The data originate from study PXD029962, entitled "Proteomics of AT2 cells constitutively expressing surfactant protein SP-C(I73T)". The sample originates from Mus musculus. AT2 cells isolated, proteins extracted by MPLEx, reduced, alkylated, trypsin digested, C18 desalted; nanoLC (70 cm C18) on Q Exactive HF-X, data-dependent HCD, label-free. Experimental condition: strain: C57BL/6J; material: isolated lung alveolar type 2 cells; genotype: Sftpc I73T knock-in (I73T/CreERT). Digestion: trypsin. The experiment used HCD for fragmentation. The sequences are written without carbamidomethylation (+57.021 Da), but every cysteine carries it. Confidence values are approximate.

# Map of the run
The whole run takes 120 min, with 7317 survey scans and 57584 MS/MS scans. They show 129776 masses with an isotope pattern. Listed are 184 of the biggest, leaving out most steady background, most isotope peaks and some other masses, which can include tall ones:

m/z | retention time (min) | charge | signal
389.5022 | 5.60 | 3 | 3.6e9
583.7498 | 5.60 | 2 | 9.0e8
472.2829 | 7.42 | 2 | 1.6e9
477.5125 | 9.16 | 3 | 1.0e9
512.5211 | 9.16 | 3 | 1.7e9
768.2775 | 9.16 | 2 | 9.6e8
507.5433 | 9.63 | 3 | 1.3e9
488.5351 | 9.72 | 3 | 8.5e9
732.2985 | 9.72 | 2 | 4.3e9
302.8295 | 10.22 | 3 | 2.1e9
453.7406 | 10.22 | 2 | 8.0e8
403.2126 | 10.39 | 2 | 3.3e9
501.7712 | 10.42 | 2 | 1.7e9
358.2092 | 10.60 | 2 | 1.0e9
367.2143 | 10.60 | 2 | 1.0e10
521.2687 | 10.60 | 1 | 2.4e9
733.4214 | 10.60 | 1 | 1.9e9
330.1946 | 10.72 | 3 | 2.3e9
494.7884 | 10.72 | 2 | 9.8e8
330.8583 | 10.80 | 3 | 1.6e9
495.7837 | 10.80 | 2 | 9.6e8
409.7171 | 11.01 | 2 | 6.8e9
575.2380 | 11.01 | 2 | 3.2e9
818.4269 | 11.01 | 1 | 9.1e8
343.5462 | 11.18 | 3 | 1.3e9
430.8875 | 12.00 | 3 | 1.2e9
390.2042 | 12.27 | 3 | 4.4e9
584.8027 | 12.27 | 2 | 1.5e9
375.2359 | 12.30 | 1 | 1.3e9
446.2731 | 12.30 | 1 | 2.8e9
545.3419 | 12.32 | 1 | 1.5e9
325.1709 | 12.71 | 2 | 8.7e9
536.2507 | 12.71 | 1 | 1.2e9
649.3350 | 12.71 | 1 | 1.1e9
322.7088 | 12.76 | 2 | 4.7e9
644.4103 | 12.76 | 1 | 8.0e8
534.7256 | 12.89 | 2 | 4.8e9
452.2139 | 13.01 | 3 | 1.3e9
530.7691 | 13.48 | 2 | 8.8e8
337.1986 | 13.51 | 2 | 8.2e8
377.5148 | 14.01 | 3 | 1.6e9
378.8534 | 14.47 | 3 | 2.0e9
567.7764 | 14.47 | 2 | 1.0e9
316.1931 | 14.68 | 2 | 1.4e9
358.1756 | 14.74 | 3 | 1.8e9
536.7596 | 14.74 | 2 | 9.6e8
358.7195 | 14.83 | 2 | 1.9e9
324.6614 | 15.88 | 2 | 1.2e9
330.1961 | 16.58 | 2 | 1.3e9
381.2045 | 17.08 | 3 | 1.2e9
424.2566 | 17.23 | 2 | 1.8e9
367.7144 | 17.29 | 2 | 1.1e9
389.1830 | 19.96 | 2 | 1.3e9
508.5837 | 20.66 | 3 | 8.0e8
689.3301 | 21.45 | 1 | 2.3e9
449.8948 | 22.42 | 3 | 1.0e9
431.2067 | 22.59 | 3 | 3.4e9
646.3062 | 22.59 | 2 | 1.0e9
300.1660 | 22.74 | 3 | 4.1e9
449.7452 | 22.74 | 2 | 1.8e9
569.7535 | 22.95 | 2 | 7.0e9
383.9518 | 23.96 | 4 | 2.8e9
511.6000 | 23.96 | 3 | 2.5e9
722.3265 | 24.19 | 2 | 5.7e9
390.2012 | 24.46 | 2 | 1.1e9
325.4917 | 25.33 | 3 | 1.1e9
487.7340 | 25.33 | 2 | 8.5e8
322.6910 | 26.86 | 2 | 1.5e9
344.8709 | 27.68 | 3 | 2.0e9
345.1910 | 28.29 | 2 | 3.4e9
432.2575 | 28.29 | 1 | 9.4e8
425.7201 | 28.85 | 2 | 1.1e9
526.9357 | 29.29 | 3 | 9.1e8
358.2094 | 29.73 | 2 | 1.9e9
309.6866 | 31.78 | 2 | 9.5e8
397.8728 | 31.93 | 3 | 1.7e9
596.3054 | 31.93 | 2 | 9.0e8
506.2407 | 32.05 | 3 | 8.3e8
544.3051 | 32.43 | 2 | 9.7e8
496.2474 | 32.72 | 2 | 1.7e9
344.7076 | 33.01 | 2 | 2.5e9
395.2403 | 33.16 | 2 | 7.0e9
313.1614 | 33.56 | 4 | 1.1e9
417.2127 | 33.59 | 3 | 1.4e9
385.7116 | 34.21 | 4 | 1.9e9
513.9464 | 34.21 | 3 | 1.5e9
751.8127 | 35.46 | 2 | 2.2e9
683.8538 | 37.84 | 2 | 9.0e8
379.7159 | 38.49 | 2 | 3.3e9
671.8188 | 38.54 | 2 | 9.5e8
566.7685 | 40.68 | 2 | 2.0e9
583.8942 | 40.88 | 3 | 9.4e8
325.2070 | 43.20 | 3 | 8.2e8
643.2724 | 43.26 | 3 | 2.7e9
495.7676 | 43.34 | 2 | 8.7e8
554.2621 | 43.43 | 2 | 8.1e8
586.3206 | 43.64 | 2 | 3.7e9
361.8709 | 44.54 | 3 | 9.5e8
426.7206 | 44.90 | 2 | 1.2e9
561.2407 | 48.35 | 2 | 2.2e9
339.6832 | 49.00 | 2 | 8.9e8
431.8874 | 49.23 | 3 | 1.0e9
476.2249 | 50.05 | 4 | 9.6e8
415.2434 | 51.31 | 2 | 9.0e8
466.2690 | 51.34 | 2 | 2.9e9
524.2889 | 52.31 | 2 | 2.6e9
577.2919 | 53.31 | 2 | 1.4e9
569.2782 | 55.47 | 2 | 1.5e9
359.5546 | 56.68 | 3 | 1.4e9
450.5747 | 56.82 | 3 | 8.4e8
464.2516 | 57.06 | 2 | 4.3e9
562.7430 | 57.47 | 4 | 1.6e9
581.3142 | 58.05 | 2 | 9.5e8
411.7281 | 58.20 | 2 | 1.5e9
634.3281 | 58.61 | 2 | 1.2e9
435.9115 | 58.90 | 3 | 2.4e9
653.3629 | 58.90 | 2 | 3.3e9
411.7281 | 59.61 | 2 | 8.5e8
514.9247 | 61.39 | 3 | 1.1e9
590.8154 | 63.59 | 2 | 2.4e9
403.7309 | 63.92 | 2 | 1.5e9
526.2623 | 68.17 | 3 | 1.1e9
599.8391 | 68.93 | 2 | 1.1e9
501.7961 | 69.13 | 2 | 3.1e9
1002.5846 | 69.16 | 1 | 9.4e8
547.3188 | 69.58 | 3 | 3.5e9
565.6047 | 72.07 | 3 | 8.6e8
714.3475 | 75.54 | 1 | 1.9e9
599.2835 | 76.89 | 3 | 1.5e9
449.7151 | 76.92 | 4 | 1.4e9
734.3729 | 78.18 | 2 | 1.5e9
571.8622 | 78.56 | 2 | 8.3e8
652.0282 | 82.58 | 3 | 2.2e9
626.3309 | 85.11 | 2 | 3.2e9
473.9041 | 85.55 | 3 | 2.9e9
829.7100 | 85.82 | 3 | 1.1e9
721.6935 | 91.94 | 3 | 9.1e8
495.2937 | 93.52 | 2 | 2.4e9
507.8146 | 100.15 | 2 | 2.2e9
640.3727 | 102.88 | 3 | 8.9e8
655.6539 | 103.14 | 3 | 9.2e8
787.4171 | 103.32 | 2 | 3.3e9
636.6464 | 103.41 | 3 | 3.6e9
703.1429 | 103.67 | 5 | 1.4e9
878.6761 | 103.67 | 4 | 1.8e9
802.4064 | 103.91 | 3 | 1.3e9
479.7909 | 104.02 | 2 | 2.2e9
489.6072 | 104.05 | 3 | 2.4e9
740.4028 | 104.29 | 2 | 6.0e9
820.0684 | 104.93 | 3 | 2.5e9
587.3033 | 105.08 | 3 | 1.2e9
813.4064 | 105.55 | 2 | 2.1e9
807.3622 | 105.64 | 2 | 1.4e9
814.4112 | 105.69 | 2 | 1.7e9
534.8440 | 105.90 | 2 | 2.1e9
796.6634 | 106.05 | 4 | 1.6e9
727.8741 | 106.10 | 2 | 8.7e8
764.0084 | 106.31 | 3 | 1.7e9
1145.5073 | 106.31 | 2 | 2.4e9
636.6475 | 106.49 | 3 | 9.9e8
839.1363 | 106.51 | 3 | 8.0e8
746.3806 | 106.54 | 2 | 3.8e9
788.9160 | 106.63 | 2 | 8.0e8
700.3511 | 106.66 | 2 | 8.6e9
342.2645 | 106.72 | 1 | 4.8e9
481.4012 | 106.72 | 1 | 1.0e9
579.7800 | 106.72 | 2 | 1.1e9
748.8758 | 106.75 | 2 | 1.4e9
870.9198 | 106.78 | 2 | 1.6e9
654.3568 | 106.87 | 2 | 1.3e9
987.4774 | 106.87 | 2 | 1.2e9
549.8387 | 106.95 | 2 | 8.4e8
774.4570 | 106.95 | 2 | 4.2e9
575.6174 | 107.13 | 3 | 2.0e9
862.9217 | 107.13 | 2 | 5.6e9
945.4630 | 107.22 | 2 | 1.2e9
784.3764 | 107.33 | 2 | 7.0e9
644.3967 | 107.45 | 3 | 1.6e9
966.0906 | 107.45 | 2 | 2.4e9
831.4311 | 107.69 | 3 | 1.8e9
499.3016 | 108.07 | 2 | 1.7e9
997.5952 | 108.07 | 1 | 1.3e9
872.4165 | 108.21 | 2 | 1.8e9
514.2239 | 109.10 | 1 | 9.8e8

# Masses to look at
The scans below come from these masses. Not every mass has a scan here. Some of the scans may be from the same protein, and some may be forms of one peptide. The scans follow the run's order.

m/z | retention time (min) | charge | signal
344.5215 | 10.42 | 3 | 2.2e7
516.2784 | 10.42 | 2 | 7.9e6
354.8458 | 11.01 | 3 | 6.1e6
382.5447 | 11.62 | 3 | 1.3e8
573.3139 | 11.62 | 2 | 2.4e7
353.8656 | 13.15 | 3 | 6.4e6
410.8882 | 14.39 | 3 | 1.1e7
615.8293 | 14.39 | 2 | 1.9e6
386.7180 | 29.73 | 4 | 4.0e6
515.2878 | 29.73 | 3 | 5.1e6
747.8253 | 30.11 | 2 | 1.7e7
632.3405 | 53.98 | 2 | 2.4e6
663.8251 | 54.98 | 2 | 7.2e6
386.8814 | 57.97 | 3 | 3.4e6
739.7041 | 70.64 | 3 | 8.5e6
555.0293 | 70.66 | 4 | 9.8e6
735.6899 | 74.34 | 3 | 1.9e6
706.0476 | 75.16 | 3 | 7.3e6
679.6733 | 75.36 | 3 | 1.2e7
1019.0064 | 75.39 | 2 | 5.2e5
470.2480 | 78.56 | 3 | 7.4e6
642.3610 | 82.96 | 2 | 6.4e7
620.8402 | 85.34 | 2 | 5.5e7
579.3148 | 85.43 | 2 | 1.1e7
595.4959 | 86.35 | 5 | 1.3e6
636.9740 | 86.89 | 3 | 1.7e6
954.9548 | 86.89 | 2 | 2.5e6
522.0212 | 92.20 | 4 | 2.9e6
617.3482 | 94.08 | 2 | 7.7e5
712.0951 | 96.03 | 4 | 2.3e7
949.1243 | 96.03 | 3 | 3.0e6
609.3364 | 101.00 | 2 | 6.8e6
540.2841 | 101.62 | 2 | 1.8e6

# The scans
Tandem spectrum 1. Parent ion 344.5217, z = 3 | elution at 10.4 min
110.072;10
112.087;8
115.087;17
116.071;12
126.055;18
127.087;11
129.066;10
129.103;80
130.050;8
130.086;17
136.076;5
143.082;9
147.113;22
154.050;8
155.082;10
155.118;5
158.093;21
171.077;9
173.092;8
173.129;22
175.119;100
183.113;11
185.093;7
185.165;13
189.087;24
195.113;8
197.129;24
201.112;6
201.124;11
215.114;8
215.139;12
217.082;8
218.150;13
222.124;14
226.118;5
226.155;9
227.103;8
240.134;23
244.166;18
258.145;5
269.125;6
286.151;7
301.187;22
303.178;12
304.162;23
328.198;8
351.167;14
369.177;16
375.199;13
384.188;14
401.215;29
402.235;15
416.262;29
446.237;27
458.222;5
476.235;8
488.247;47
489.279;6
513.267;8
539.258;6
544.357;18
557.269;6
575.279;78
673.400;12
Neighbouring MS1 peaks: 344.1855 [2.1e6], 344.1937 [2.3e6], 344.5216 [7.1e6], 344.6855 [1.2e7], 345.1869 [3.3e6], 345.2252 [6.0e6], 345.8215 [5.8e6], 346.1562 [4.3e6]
Labelled peaks:
112.087  imm. R-NH3
158.093  y1-NH3
175.119  y1
189.087  a2
217.082  b2
286.151  y2-NH3
303.178  y2
328.198  y5-H2O^2+
416.262  y3
544.357  y4
673.400  y5
Assignment: SEAAEKLQR - confident, 98%
Source protein: Myosin-14 (Myh14, Q6URW6)

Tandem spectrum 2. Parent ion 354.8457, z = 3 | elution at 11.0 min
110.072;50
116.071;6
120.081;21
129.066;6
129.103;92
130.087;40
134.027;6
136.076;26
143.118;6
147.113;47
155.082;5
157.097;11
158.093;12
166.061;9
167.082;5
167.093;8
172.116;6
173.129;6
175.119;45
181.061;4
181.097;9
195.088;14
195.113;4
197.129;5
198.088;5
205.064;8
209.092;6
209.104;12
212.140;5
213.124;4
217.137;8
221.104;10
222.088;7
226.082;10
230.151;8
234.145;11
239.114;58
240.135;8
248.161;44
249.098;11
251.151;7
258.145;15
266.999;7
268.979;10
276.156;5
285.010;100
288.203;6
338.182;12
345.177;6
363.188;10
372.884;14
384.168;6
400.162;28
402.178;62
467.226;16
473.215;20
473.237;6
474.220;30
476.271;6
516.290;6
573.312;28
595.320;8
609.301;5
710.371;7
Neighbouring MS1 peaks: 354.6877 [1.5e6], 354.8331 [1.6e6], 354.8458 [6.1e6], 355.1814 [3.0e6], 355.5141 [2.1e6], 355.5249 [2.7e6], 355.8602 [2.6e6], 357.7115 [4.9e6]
Labelled peaks:
110.072  imm. H
116.071  y2-NH3^2+
129.103  y1-H2O
130.087  y1-NH3
136.076  imm. Y
147.113  y1
221.104  b2-H2O
230.151  y2-H2O
239.114  b2
248.161  y2
345.177  y3-H2O
363.188  y3
384.168  b3-H2O
402.178  b3
473.215  b4
473.237  y4-H2O
474.220  y4-NH3
Assignment: THYAVQDTK - confident, 99%
Source protein: Phospholipid-transporting ATPase IH (Atp11a, P98197)

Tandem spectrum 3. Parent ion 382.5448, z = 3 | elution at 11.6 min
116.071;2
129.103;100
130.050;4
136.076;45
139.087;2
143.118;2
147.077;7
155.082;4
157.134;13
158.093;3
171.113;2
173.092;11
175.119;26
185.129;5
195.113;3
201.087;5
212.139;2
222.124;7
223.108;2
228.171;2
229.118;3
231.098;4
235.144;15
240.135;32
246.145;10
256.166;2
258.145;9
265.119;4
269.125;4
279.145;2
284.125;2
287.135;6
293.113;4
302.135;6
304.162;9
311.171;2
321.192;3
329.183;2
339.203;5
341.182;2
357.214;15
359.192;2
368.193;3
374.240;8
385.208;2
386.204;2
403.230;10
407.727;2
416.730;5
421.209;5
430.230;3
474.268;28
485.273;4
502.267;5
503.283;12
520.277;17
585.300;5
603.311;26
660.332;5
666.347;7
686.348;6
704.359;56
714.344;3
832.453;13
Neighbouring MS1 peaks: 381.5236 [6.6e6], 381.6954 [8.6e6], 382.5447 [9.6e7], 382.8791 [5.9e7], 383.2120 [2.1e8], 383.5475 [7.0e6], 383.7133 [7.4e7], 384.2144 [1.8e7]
Labelled peaks:
157.134  a2
158.093  y1-NH3
175.119  y1
185.129  b2
284.125  TEA-H2O internal
287.135  y2-NH3
302.135  TEA internal
304.162  y2
311.171  AEK-H2O internal
329.183  AEK internal
341.182  EKT-H2O internal
359.192  EKT internal
386.204  y3-NH3
403.230  y3
407.727  y7-H2O^2+
416.730  y7^2+
430.230  AEKT internal
474.268  y4
585.300  y5-H2O
603.311  y5
686.348  y6-H2O
704.359  y6
832.453  y7
Assignment: LAEKTEAVER - confident, 99%
Source protein: Myosin-14 (Myh14, Q6URW6)

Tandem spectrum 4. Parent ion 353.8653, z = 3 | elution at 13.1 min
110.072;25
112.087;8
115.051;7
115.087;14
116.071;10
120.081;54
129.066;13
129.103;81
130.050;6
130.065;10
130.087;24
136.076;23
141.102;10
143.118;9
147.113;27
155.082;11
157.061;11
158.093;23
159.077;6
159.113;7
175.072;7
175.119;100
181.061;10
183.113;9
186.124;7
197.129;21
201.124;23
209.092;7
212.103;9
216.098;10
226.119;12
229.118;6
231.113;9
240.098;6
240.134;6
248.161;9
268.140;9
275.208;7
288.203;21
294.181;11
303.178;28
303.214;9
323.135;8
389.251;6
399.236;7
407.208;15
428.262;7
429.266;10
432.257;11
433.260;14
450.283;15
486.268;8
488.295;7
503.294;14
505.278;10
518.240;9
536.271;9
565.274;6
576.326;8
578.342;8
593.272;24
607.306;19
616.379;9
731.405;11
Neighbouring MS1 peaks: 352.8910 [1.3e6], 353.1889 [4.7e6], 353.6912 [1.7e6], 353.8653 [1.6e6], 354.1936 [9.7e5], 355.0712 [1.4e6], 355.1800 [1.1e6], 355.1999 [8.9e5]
Labelled peaks: none
Assignment: unidentified

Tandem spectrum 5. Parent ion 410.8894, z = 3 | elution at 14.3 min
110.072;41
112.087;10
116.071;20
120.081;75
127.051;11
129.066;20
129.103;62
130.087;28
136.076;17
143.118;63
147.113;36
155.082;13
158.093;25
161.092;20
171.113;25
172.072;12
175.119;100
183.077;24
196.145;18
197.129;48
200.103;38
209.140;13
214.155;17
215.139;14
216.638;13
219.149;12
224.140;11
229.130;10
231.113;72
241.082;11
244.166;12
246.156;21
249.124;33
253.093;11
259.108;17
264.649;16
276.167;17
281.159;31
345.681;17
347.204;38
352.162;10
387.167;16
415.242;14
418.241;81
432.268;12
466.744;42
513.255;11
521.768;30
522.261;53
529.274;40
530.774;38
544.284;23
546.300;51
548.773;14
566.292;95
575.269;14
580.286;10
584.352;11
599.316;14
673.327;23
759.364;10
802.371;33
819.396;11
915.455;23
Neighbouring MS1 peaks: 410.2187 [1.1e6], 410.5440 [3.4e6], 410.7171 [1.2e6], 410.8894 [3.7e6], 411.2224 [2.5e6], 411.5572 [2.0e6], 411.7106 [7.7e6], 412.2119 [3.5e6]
Labelled peaks:
112.087  imm. R-NH3
143.118  a2
158.093  y1-NH3
171.113  b2
175.119  y1
216.638  y3^2+
276.167  y2
281.159  y4^2+
345.681  y5^2+
415.242  y3-NH3
432.268  y3
466.744  y7^2+
521.768  y8-H2O^2+
522.261  y8-NH3^2+
530.774  y8^2+
544.284  y4-NH3
566.292  y9^2+
673.327  y5-NH3
802.371  y6-NH3
819.396  y6
915.455  y7-NH3
Assignment: VAQLEEERTR - confident, 99%
Source protein: Myosin-14 (Myh14, Q6URW6)

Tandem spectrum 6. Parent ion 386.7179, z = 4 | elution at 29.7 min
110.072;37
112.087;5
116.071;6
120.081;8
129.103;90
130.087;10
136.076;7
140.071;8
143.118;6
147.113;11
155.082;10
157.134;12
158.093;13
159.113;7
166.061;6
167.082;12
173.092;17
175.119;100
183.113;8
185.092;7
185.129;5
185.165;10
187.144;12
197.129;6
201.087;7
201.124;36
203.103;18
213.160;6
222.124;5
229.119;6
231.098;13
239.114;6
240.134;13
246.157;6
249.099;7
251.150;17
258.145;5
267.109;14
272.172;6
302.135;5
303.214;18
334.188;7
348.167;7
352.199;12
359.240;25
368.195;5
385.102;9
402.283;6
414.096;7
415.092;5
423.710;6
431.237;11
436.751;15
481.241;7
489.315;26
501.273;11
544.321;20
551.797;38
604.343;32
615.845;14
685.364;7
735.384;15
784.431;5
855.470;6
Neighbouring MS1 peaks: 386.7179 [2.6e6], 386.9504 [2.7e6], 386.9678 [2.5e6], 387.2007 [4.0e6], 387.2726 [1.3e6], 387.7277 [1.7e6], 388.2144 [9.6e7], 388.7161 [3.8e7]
Compared with scan 3, this peptide measures about 398.23 Da heavier. Recurring here: that scan's b2 and y1. Shifted by that mass, divided by the ion's charge: that scan's y7^2+ to 615.845 (y10^2+ here).
Labelled peaks:
112.087  imm. R-NH3
157.134  a2
158.093  y1-NH3
175.119  y1
185.129  b2
302.135  TEA internal
436.751  y7^2+
501.273  y8^2+
551.797  y9^2+
615.845  y10^2+
685.364  b12^2+
784.431  y6-NH3
855.470  y7-NH3
Assignment: LAEKTEAVERLER - confident, 99%
Source protein: Myosin-14 (Myh14, Q6URW6)

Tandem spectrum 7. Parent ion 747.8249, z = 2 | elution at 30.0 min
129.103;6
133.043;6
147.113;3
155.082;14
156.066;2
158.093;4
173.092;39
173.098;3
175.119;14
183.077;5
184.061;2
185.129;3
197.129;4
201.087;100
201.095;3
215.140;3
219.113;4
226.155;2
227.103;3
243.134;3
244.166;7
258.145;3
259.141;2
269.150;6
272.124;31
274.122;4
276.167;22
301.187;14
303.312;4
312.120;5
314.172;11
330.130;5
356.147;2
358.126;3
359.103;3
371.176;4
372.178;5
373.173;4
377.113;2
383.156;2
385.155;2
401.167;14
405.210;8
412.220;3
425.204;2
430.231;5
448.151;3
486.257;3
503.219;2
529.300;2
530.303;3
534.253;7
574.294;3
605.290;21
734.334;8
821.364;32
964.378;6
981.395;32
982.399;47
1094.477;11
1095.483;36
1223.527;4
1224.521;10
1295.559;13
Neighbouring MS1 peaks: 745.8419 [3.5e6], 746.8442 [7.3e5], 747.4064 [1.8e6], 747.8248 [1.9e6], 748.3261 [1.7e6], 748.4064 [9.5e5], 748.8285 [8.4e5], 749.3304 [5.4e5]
Labelled peaks:
133.043  imm. C(cam)
158.093  y1-NH3
173.092  a2
175.119  y1
183.077  b2-H2O
201.087  b2
215.140  EL-CO internal
243.134  EL internal
259.141  y2-NH3
272.124  b3
274.122  LC internal
276.167  y2
312.120  EAE-H2O internal
314.172  AEL internal
330.130  EAE internal
359.103  CSE-H2O internal
373.173  a4
377.113  CSE internal
383.156  b4-H2O
401.167  b4
405.210  y3
448.151  CSEA internal
534.253  y4
605.290  y5
734.334  y6
821.364  y7
964.378  y8-NH3
981.395  y8
1094.477  y9
1223.527  y10
Assignment: AEAELCSEAEETR - confident, 99%
Source protein: Myosin-14 (Myh14, Q6URW6)

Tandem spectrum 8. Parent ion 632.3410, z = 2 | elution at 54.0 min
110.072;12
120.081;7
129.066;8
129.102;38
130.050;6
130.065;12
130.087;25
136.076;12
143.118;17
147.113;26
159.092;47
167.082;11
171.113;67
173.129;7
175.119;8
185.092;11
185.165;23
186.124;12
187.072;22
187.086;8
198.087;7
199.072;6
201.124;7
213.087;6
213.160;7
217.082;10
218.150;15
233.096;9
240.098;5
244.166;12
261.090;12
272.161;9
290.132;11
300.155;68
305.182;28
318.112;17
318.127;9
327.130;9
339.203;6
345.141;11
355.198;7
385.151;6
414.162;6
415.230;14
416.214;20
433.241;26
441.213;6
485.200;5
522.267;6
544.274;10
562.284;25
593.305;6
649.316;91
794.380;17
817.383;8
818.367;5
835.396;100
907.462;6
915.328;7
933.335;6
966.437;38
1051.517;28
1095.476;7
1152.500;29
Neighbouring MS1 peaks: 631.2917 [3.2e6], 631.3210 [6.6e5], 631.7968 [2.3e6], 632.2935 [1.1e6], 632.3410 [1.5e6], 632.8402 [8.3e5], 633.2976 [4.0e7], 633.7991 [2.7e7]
Labelled peaks:
136.076  imm. Y
175.119  y1
185.165  a2
213.160  b2
339.203  b4-H2O
522.267  y4
593.305  y5
794.380  y7
907.462  y8
1051.517  y10
Assignment: LVGSLSNAYSPR - fairly confident, 90%
Source protein: UDP-N-acetylglucosamine transferase subunit ALG14 (Alg14, Q9D081)

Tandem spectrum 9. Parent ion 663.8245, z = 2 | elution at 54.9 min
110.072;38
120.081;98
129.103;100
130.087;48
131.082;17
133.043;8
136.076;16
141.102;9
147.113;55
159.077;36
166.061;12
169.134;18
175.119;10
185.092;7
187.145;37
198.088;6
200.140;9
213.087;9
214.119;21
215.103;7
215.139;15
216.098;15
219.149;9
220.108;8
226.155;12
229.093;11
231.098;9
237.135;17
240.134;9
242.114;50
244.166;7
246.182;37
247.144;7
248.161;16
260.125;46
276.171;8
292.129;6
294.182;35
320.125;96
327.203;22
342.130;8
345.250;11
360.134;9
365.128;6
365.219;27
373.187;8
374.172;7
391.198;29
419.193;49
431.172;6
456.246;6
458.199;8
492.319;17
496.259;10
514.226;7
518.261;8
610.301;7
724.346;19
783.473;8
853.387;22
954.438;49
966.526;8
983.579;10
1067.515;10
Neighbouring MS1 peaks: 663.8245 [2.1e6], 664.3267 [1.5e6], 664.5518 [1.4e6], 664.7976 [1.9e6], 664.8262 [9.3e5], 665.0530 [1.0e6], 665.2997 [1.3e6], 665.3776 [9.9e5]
Labelled peaks:
120.081  imm. F
129.103  y1-H2O
130.087  y1-NH3
131.082  a2
147.113  y1
159.077  b2
242.114  b3-H2O
260.125  b3
276.171  y2-H2O
294.182  y2
360.134  NNM internal
365.219  y3
431.172  NNMA internal
456.246  b5-H2O
496.259  y4
610.301  y5
724.346  y6
853.387  y7
954.438  y8
1067.515  y9
Assignment: TGTLTENNMAFK - confident, 99%
Source protein: Phospholipid-transporting ATPase IH (Atp11a, P98197)

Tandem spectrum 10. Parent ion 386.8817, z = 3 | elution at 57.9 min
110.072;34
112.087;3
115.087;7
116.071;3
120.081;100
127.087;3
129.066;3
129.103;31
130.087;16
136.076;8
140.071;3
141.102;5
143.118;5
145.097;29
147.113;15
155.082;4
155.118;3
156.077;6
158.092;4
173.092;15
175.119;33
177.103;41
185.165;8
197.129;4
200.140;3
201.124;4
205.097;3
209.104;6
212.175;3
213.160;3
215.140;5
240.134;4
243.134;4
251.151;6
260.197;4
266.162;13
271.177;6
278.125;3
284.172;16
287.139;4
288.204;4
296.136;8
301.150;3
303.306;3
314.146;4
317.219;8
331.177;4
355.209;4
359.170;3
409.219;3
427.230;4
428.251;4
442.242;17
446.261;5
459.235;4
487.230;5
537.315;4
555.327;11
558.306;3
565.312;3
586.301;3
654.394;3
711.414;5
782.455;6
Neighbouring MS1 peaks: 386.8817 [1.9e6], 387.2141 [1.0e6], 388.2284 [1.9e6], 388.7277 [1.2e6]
Labelled peaks:
110.072  imm. H
120.081  imm. F
129.066  AG internal
129.103  y1-H2O
130.087  y1-NH3
145.097  TA-CO internal
147.113  y1
155.082  TA-H2O internal
173.092  TA internal
177.103  a2
185.165  VL-CO internal
201.124  LS internal
205.097  b2
209.104  AH internal
213.160  VL internal
266.162  y2-H2O
278.125  SAH-H2O internal
284.172  y2
296.136  SAH internal
301.150  TAAG internal
355.209  y3
359.170  b4-H2O
409.219  LSAH internal
442.242  y4
487.230  b6-H2O
537.315  y5-H2O
555.327  y5
586.301  b7-H2O
654.394  y6
711.414  y7
782.455  y8
Assignment: GFTAAGVLSAHK - confident, 99%
Source protein: Pyrroline-5-carboxylate reductase 2 (Pycr2, Q922Q4)

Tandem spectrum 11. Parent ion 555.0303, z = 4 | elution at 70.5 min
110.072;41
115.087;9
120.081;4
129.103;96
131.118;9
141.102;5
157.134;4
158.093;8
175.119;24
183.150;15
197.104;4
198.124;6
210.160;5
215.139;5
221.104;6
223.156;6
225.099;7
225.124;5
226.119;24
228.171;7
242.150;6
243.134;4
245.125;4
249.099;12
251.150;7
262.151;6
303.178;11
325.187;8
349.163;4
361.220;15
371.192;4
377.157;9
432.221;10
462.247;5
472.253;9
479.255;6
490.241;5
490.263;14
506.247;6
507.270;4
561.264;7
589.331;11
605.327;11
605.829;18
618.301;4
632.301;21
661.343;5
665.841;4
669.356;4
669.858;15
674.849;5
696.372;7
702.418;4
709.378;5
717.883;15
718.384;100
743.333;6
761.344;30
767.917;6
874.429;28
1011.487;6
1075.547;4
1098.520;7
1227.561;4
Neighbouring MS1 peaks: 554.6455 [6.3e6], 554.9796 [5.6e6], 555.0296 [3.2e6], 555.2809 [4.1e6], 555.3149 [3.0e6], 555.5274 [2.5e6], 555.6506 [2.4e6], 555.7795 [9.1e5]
Labelled peaks:
110.072  imm. H
158.093  y1-NH3
175.119  y1
225.124  b2-NH3
242.150  b2
303.178  y3
371.192  IQE internal
432.221  y4
490.241  b4-NH3
506.247  y9^2+
507.270  b4
561.264  y5
632.301  y6
743.333  y7-H2O
761.344  y7
874.429  y8
1011.487  y9
1098.520  y10
1227.561  y11
Assignment: LQQHIQELESHLEAEEGAR - confident, 99%
Source protein: Myosin-14 (Myh14, Q6URW6)

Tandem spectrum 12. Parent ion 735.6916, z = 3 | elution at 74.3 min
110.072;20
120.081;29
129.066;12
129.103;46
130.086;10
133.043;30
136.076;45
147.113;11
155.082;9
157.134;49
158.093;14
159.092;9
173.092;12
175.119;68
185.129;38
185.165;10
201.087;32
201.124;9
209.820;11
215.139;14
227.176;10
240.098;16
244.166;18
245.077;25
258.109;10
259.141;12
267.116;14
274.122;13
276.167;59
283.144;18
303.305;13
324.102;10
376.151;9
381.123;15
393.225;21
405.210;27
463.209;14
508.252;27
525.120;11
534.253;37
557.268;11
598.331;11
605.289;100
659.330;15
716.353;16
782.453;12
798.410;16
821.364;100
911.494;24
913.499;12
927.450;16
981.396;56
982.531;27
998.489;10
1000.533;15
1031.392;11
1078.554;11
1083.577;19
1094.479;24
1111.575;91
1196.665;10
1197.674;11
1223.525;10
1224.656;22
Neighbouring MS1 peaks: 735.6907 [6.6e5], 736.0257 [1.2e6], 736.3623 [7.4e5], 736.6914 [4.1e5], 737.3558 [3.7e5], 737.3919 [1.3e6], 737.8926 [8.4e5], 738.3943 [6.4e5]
Relative to scan 7, this peptide measures about 710.42 Da heavier. Recurring here: scan 7's y2, y3, y4, y5, y7, y8, y9 and y10. Moved by the same mass: scan 7's b2 to 911.494 (b8 here), b3 to 982.531 (b9 here), b4 to 1111.575 (b10 here).
Labelled peaks:
133.043  imm. C(cam)
157.134  a2
158.093  y1-NH3
173.092  AE-CO internal
175.119  y1
185.129  b2
201.087  AE internal
240.098  EQ-H2O internal
258.109  EQ internal
259.141  y2-NH3
274.122  LC internal
276.167  y2
405.210  y3
534.253  y4
605.289  y5
782.453  b7
821.364  y7
911.494  b8
981.396  y8
982.531  b9
1083.577  a10
1094.479  y9
1111.575  b10
1196.665  a11
1197.674  a11 iso1
1223.525  y10
1224.656  b11
Assignment: LAEQLRAEAELCSEAEETR - confident, 98%
Source protein: Myosin-14 (Myh14, Q6URW6)

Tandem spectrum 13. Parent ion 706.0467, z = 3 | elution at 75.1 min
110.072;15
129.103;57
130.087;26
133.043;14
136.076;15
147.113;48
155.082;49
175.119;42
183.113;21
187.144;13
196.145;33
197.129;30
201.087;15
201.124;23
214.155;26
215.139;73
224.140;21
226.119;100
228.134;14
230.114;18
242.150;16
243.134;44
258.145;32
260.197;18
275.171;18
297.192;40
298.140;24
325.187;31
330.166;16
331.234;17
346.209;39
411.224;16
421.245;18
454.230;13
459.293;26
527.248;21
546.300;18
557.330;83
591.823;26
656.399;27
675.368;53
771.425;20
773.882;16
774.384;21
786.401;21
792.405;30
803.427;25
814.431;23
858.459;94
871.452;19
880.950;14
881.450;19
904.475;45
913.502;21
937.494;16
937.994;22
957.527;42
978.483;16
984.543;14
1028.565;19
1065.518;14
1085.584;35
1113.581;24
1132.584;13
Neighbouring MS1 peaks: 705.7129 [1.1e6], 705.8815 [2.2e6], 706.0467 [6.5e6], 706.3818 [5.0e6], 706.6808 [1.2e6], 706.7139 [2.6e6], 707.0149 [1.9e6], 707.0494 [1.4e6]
Labelled peaks:
129.103  y1-H2O
130.087  y1-NH3
147.113  y1
215.139  a2
243.134  b2
258.145  y2-NH3
275.171  y2
330.166  b3
346.209  y3
459.293  y4
675.368  y6
786.401  y7-NH3
803.427  y7
814.431  b7
904.475  y8
913.502  b8
937.494  y17^2+
937.994  y17^2+ iso1
984.543  b9
1113.581  b10
1132.584  y10
Assignment: LESEKLNVAEVTQSEIAQK - confident, 99%
Source protein: Alpha-parvin (Parva, Q9EPC1)
Apparently also in the isolation window: LDPGAVSDVPEAIK/2 at m/z 705.88, with y2 260.197, y3 331.234, b5 454.230, y5 557.330, y6 656.399, y7 771.425, y8 858.459, y9 957.527, y10 1028.565, y11 1085.584

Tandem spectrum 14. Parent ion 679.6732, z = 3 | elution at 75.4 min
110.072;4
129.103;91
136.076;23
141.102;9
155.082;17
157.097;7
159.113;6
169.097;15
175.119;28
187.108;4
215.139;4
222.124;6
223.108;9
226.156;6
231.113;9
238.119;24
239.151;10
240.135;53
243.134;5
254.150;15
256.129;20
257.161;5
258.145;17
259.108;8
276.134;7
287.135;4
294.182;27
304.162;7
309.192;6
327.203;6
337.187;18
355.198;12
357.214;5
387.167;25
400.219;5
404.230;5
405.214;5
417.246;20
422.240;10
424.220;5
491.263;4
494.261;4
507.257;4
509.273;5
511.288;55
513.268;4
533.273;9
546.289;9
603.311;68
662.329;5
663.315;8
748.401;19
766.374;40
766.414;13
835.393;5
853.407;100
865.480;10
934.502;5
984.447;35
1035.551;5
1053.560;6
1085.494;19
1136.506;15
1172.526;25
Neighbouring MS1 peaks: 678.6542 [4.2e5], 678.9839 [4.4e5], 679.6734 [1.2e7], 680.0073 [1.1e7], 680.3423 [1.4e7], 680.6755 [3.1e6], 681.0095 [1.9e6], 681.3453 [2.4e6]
Labelled peaks:
129.103  GV-CO internal
136.076  imm. Y
155.082  PG internal
157.097  GV internal
159.113  SV-CO internal
169.097  b3-H2O^2+
175.119  y1
187.108  SV internal
215.139  EL-CO internal
238.119  PAS-H2O internal
240.135  b2-H2O
243.134  EL internal
254.150  PGV internal
256.129  PAS internal
258.145  b2
287.135  y2-NH3
304.162  y2
327.203  a3
337.187  b3-H2O
355.198  b3
400.219  y3-NH3
417.246  y3
422.240  PGVPA internal
494.261  b5-NH3
509.273  PGVPAS internal
511.288  b5
546.289  y4
603.311  y5
748.401  b8-H2O
766.374  y6
766.414  b8
835.393  y7-H2O
853.407  y7
865.480  b9
934.502  b10-H2O
984.447  y8
1035.551  b11-H2O
1053.560  b11
1085.494  y9
1172.526  y10
Assignment: KEPGVPASVSTMSYGELER - confident, 99%
Source protein: Myosin-14 (Myh14, Q6URW6)

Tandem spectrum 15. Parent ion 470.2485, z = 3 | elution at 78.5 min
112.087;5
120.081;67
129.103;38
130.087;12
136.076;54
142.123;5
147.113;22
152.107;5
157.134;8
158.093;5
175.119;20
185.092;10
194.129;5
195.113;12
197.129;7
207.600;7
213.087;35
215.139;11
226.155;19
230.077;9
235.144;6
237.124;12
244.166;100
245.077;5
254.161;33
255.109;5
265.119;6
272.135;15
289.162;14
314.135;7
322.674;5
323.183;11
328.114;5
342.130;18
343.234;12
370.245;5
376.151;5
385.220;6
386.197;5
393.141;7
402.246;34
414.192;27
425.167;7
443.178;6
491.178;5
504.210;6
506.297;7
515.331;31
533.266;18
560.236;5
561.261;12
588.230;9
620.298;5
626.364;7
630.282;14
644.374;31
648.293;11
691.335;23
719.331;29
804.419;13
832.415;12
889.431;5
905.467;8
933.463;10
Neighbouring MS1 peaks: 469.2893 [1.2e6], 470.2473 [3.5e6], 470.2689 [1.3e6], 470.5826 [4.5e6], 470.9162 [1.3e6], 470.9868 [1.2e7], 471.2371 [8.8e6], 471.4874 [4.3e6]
Labelled peaks:
112.087  imm. R-NH3
136.076  imm. Y
158.093  y1-NH3
175.119  y1
272.135  y2-NH3
289.162  y2
385.220  y3-NH3
393.141  DNY internal
402.246  y3
515.331  y4
626.364  y5-H2O
644.374  y5
Assignment: LKDNYMEILNR - fairly confident, 95%
Source protein: Phospholipid-transporting ATPase IH (Atp11a, P98197)

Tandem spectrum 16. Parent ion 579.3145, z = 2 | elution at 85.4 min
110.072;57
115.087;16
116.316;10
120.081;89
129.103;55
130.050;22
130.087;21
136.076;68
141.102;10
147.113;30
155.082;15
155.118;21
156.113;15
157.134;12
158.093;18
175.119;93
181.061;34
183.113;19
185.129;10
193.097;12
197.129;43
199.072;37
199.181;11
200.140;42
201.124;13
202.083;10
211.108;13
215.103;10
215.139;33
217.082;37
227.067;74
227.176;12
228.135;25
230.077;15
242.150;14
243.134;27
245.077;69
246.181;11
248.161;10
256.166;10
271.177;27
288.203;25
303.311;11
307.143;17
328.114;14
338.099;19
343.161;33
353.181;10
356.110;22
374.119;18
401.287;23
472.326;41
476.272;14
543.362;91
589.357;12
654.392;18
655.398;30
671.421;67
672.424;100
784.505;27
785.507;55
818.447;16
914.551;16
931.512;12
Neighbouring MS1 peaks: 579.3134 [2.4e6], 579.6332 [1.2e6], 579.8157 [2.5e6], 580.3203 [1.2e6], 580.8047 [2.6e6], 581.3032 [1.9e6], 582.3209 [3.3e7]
Labelled peaks:
158.093  y1-NH3
175.119  y1
217.082  a2
227.067  b2-H2O
245.077  b2
256.166  AAL internal
271.177  y2-NH3
288.203  y2
356.110  b3-H2O
374.119  b3
401.287  y3
472.326  y4
543.362  y5
654.392  y6-NH3
671.421  y6
784.505  y7
Assignment: EDELQAALLR - confident, 99%
Source protein: Myosin-14 (Myh14, Q6URW6)

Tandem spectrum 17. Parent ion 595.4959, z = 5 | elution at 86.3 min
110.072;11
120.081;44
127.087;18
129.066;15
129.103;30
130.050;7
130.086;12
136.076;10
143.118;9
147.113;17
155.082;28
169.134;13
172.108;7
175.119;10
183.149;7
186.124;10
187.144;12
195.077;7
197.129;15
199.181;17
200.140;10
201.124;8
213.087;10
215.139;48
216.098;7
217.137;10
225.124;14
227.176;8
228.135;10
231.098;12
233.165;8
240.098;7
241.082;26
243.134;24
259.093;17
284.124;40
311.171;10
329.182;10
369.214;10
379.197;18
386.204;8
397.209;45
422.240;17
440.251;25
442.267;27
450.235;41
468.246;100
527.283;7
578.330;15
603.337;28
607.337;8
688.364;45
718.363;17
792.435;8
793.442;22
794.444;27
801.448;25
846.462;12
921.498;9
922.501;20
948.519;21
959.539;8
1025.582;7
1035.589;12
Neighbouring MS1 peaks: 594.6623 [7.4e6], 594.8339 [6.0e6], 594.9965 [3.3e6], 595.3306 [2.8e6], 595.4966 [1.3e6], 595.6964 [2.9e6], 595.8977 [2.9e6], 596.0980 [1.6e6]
Labelled peaks:
110.072  imm. H
129.103  y1-H2O
130.086  y1-NH3
136.076  imm. Y
147.113  y1
201.124  b2
311.171  b3-H2O
329.182  b3
442.267  b4
603.337  y4
718.363  y5
846.462  y6
959.539  y7
Assignment: LSQLEEELEEEQNNSELLKDHYRK - fairly confident, 90%
Source protein: Myosin-14 (Myh14, Q6URW6)

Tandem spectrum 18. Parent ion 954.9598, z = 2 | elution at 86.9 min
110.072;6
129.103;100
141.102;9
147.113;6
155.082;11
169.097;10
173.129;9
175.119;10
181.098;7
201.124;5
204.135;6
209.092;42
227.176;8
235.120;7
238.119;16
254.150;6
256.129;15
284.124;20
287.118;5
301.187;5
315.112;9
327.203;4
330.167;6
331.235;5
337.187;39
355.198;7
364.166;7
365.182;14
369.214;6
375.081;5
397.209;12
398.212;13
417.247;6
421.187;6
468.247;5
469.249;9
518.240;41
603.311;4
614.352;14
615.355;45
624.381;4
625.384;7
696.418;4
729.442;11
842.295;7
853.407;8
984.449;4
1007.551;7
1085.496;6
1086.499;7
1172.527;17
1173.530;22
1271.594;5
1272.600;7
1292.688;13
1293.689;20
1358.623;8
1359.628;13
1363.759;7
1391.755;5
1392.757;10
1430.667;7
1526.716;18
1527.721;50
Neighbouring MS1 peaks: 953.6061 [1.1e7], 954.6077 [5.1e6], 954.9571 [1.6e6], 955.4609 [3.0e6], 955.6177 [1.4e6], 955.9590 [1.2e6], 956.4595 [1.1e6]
Against scan 14, this peptide measures about 128.09 Da lighter. Shared peaks include that scan's y1, y3, y5, y7, y8, y9 and y10.
Labelled peaks:
175.119  y1
209.092  b2-H2O
254.150  PGV internal
256.129  a3
284.124  b3
355.198  VPAS internal
365.182  b4-H2O
417.247  y3
603.311  y5
853.407  y7
984.449  y8
1085.496  y9
1086.499  y9 iso1
1172.527  y10
1173.530  y10 iso1
1271.594  y11
1272.600  y11 iso1
1358.623  y12
1359.628  y12 iso1
1526.716  y14
Assignment: EPGVPASVSTMSYGELER - confident, 99%
Source protein: Myosin-14 (Myh14, Q6URW6)

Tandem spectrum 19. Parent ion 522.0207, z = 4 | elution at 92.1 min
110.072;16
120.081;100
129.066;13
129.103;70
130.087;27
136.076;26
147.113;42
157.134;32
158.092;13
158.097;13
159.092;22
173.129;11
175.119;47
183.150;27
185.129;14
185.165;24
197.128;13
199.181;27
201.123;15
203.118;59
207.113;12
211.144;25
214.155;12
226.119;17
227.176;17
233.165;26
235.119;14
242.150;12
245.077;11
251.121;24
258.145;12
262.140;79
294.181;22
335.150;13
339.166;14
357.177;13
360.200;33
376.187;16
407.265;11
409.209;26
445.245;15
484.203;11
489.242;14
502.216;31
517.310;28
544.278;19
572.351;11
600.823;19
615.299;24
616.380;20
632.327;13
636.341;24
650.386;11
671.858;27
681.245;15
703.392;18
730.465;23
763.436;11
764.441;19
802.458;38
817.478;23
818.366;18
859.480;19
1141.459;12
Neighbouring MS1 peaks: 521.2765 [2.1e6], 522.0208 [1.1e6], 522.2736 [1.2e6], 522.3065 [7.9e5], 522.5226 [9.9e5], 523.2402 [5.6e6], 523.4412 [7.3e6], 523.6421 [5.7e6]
Labelled peaks:
158.092  y1-NH3
175.119  y1
258.145  b2
360.200  y4
484.203  b4-H2O
489.242  y5
502.216  b4
544.278  y10^2+
600.823  y11^2+
615.299  b5
636.341  y12^2+
671.858  y13^2+
818.366  y8
Assignment: KEDELQAALLRAEEEGGAR - confident, 99%
Source protein: Myosin-14 (Myh14, Q6URW6)

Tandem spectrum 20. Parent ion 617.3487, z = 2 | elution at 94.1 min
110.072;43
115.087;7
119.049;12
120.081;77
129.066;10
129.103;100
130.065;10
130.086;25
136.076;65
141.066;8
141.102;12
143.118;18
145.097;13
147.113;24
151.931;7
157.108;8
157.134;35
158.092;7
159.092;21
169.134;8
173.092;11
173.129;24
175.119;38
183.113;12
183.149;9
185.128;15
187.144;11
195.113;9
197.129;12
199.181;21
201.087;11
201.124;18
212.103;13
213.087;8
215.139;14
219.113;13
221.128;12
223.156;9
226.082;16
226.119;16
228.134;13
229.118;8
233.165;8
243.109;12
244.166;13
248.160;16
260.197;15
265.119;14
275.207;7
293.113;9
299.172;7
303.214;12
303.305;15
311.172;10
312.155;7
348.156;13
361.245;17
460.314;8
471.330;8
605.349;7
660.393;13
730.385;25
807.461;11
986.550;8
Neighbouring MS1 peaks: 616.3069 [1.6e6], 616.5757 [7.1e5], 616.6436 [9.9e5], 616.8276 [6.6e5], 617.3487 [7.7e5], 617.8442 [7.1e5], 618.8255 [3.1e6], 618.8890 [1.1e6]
Labelled peaks:
120.081  imm. F
129.103  y1-H2O
130.086  y1-NH3
147.113  y1
157.134  a2
185.128  b2
248.160  y2
299.172  b3
348.156  FAE internal
361.245  y3
460.314  y4
660.393  y6
807.461  y7
Assignment: AINQFAEVLTK - confident, 99%
Source protein: Dedicator of cytokinesis protein 5 (Dock5, B2RY04)

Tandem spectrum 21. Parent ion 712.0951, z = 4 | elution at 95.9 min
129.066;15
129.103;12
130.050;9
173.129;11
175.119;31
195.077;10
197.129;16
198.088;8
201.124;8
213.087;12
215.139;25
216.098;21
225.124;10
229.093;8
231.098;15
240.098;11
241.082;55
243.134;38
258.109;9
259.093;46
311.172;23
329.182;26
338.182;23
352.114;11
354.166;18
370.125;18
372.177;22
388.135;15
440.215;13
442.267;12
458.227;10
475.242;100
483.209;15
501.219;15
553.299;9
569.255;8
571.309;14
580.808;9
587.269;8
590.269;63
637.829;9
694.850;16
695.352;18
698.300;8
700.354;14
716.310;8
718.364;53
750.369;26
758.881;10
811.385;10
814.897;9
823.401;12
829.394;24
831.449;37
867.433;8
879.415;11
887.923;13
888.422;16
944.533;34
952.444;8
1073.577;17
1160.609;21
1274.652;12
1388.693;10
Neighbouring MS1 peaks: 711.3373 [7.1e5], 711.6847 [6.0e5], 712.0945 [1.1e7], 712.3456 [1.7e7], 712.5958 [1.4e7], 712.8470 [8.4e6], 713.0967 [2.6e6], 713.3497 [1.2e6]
Against scan 17, this peptide measures about 128.09 Da lighter. The peaks in common include that scan's b2, b3 and b4. Shifted by that mass: that scan's y4 to 475.242 (y3 here), y5 to 590.269 (y4 here), y6 to 718.364 (y5 here), y7 to 831.449 (y6 here).
Labelled peaks:
173.129  a2
175.119  y1
198.088  SQ-H2O internal
201.124  b2
215.139  LE-CO internal
216.098  SQ internal
225.124  LE-H2O internal
229.093  NN internal
231.098  EE-CO internal
240.098  EQ-H2O internal
241.082  EE-H2O internal
243.134  LE internal
258.109  EQ internal
259.093  EE internal
311.172  b3-H2O
329.182  b3
338.182  y2
354.166  LEE-H2O internal
370.125  EEE-H2O internal
372.177  LEE internal
388.135  EEE internal
442.267  b4
458.227  SQLE internal
475.242  y3
501.219  LEEE internal
553.299  b5-H2O
571.309  b5
580.808  y9^2+
590.269  y4
637.829  y10^2+
694.850  y11^2+
695.352  y11^2+ iso1
700.354  b6
718.364  y5
750.369  y12-NH3^2+
758.881  y12^2+
811.385  b7-H2O
823.401  y13^2+
829.394  b7
831.449  y6
879.415  y14-NH3^2+
887.923  y14^2+
888.422  y14^2+ iso1
944.533  y7
952.444  y15^2+
1073.577  y8
1160.609  y9
1274.652  y10
1388.693  y11
Assignment: LSQLEEELEEEQNNSELLKDHYR - confident, 99%
Source protein: Myosin-14 (Myh14, Q6URW6)

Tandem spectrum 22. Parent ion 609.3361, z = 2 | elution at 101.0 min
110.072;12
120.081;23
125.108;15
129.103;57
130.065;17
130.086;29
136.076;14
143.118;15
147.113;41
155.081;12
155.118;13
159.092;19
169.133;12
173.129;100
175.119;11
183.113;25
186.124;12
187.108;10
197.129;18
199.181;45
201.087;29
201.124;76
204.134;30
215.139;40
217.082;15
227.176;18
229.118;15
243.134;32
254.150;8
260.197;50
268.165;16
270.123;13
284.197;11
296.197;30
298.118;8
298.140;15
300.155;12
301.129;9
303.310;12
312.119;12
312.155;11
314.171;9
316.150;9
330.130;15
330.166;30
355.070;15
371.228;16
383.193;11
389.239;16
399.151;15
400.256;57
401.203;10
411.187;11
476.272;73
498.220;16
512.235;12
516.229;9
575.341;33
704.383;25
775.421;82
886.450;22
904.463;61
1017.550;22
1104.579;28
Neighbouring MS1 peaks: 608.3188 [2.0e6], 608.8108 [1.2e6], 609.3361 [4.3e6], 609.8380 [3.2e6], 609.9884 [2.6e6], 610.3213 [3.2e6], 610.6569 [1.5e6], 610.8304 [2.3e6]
Labelled peaks:
129.103  y1-H2O
130.086  y1-NH3
147.113  y1
173.129  a2
183.113  b2-H2O
187.108  VS internal
201.087  EA internal
201.124  b2
215.139  LE-CO internal
217.082  SE internal
229.118  EV internal
243.134  LE internal
260.197  y2
296.197  b3-H2O
298.140  EVS-H2O internal
300.155  AEV internal
312.119  EAE-H2O internal
312.155  SLE-H2O internal
314.171  LEA internal
316.150  EVS internal
330.130  EAE internal
330.166  SLE internal
371.228  y3-H2O
389.239  y3
401.203  SLEA internal
476.272  y4
575.341  y5
704.383  y6
775.421  y7
886.450  y8-H2O
904.463  y8
1017.550  y9
1104.579  y10
Assignment: LSLEAEVSELK - confident, 99%
Source protein: Myosin-14 (Myh14, Q6URW6)

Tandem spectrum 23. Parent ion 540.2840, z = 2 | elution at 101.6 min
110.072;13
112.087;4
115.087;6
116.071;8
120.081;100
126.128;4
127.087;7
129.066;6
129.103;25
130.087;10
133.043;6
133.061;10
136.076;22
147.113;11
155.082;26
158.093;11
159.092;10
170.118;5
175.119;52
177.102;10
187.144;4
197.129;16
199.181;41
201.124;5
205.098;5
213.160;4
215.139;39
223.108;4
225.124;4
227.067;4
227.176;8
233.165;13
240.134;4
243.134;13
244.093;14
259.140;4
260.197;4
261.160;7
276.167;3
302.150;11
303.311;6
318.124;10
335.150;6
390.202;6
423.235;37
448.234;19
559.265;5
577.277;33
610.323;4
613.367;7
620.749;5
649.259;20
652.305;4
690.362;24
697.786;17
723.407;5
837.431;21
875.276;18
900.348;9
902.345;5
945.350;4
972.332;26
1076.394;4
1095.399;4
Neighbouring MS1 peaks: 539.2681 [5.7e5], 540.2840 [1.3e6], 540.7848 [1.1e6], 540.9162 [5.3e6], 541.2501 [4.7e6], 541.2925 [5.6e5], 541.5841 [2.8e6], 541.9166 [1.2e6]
Labelled peaks:
112.087  imm. R-NH3
120.081  imm. F
133.043  imm. C(cam)
158.093  y1-NH3
175.119  y1
215.139  a2
225.124  b2-H2O
233.165  LF-CO internal
243.134  b2
261.160  LF internal
318.124  y2-NH3
335.150  y2
390.202  b3
448.234  y3
559.265  y4-H2O
577.277  y4
690.362  y5
837.431  y6
Assignment: ELFLEICR - confident, 99%
Source protein: Phospholipid-transporting ATPase IH (Atp11a, P98197)

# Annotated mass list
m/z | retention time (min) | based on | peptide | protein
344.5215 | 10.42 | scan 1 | SEAAEKLQR | Myh14
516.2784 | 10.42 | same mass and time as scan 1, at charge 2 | SEAAEKLQR | Myh14
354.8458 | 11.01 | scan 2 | THYAVQDTK | Atp11a
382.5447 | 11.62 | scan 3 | LAEKTEAVER | Myh14
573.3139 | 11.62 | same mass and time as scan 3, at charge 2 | LAEKTEAVER | Myh14
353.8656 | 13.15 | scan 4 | unassigned | -
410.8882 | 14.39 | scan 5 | VAQLEEERTR | Myh14
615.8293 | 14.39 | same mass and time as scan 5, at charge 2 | VAQLEEERTR | Myh14
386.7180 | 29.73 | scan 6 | LAEKTEAVERLER | Myh14
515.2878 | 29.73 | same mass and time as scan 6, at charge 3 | LAEKTEAVERLER | Myh14
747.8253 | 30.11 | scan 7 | AEAELCSEAEETR | Myh14
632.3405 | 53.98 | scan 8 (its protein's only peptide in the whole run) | LVGSLSNAYSPR | Alg14 (rests on one peptide)
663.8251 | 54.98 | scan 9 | TGTLTENNMAFK | Atp11a
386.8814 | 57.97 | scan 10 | GFTAAGVLSAHK | Pycr2
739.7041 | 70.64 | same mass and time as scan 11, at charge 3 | LQQHIQELESHLEAEEGAR | Myh14
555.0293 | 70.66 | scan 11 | LQQHIQELESHLEAEEGAR | Myh14
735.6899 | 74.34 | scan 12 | LAEQLRAEAELCSEAEETR | Myh14
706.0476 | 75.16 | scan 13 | LESEKLNVAEVTQSEIAQK | Parva
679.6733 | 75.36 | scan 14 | KEPGVPASVSTMSYGELER | Myh14
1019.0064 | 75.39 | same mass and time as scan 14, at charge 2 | KEPGVPASVSTMSYGELER | Myh14
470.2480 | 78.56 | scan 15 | LKDNYMEILNR | Atp11a
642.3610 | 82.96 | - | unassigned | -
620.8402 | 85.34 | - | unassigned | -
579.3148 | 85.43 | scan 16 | EDELQAALLR | Myh14
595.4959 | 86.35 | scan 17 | LSQLEEELEEEQNNSELLKDHYRK | Myh14
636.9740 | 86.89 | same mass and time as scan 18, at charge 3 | EPGVPASVSTMSYGELER | Myh14
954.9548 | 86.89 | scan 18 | EPGVPASVSTMSYGELER | Myh14
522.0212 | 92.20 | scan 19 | KEDELQAALLRAEEEGGAR | Myh14
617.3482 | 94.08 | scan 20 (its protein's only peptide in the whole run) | AINQFAEVLTK | Dock5 (rests on one peptide)
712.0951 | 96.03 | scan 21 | LSQLEEELEEEQNNSELLKDHYR | Myh14
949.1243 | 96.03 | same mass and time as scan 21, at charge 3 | LSQLEEELEEEQNNSELLKDHYR | Myh14
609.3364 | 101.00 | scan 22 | LSLEAEVSELK | Myh14
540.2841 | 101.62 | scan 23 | ELFLEICR | Atp11a

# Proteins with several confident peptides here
- Scans 1, 3, 5, 6, 7, 11, 12, 14, 16, 17, 18, 19, 21 and 22: 14 peptides of Myosin-14 (Myh14, Q6URW6). These scans cover residues 222-240, 903-931, 969-987, 1109-1127, 1248-1258, 1297-1305, 1429-1441 and 1759-1782 of its 2000 residues.
- Scans 2, 9, 15 and 23: 4 peptides of Phospholipid-transporting ATPase IH (Atp11a, P98197). These scans cover residues 191-199, 416-427, 530-540 and 785-792 of its 1187 residues.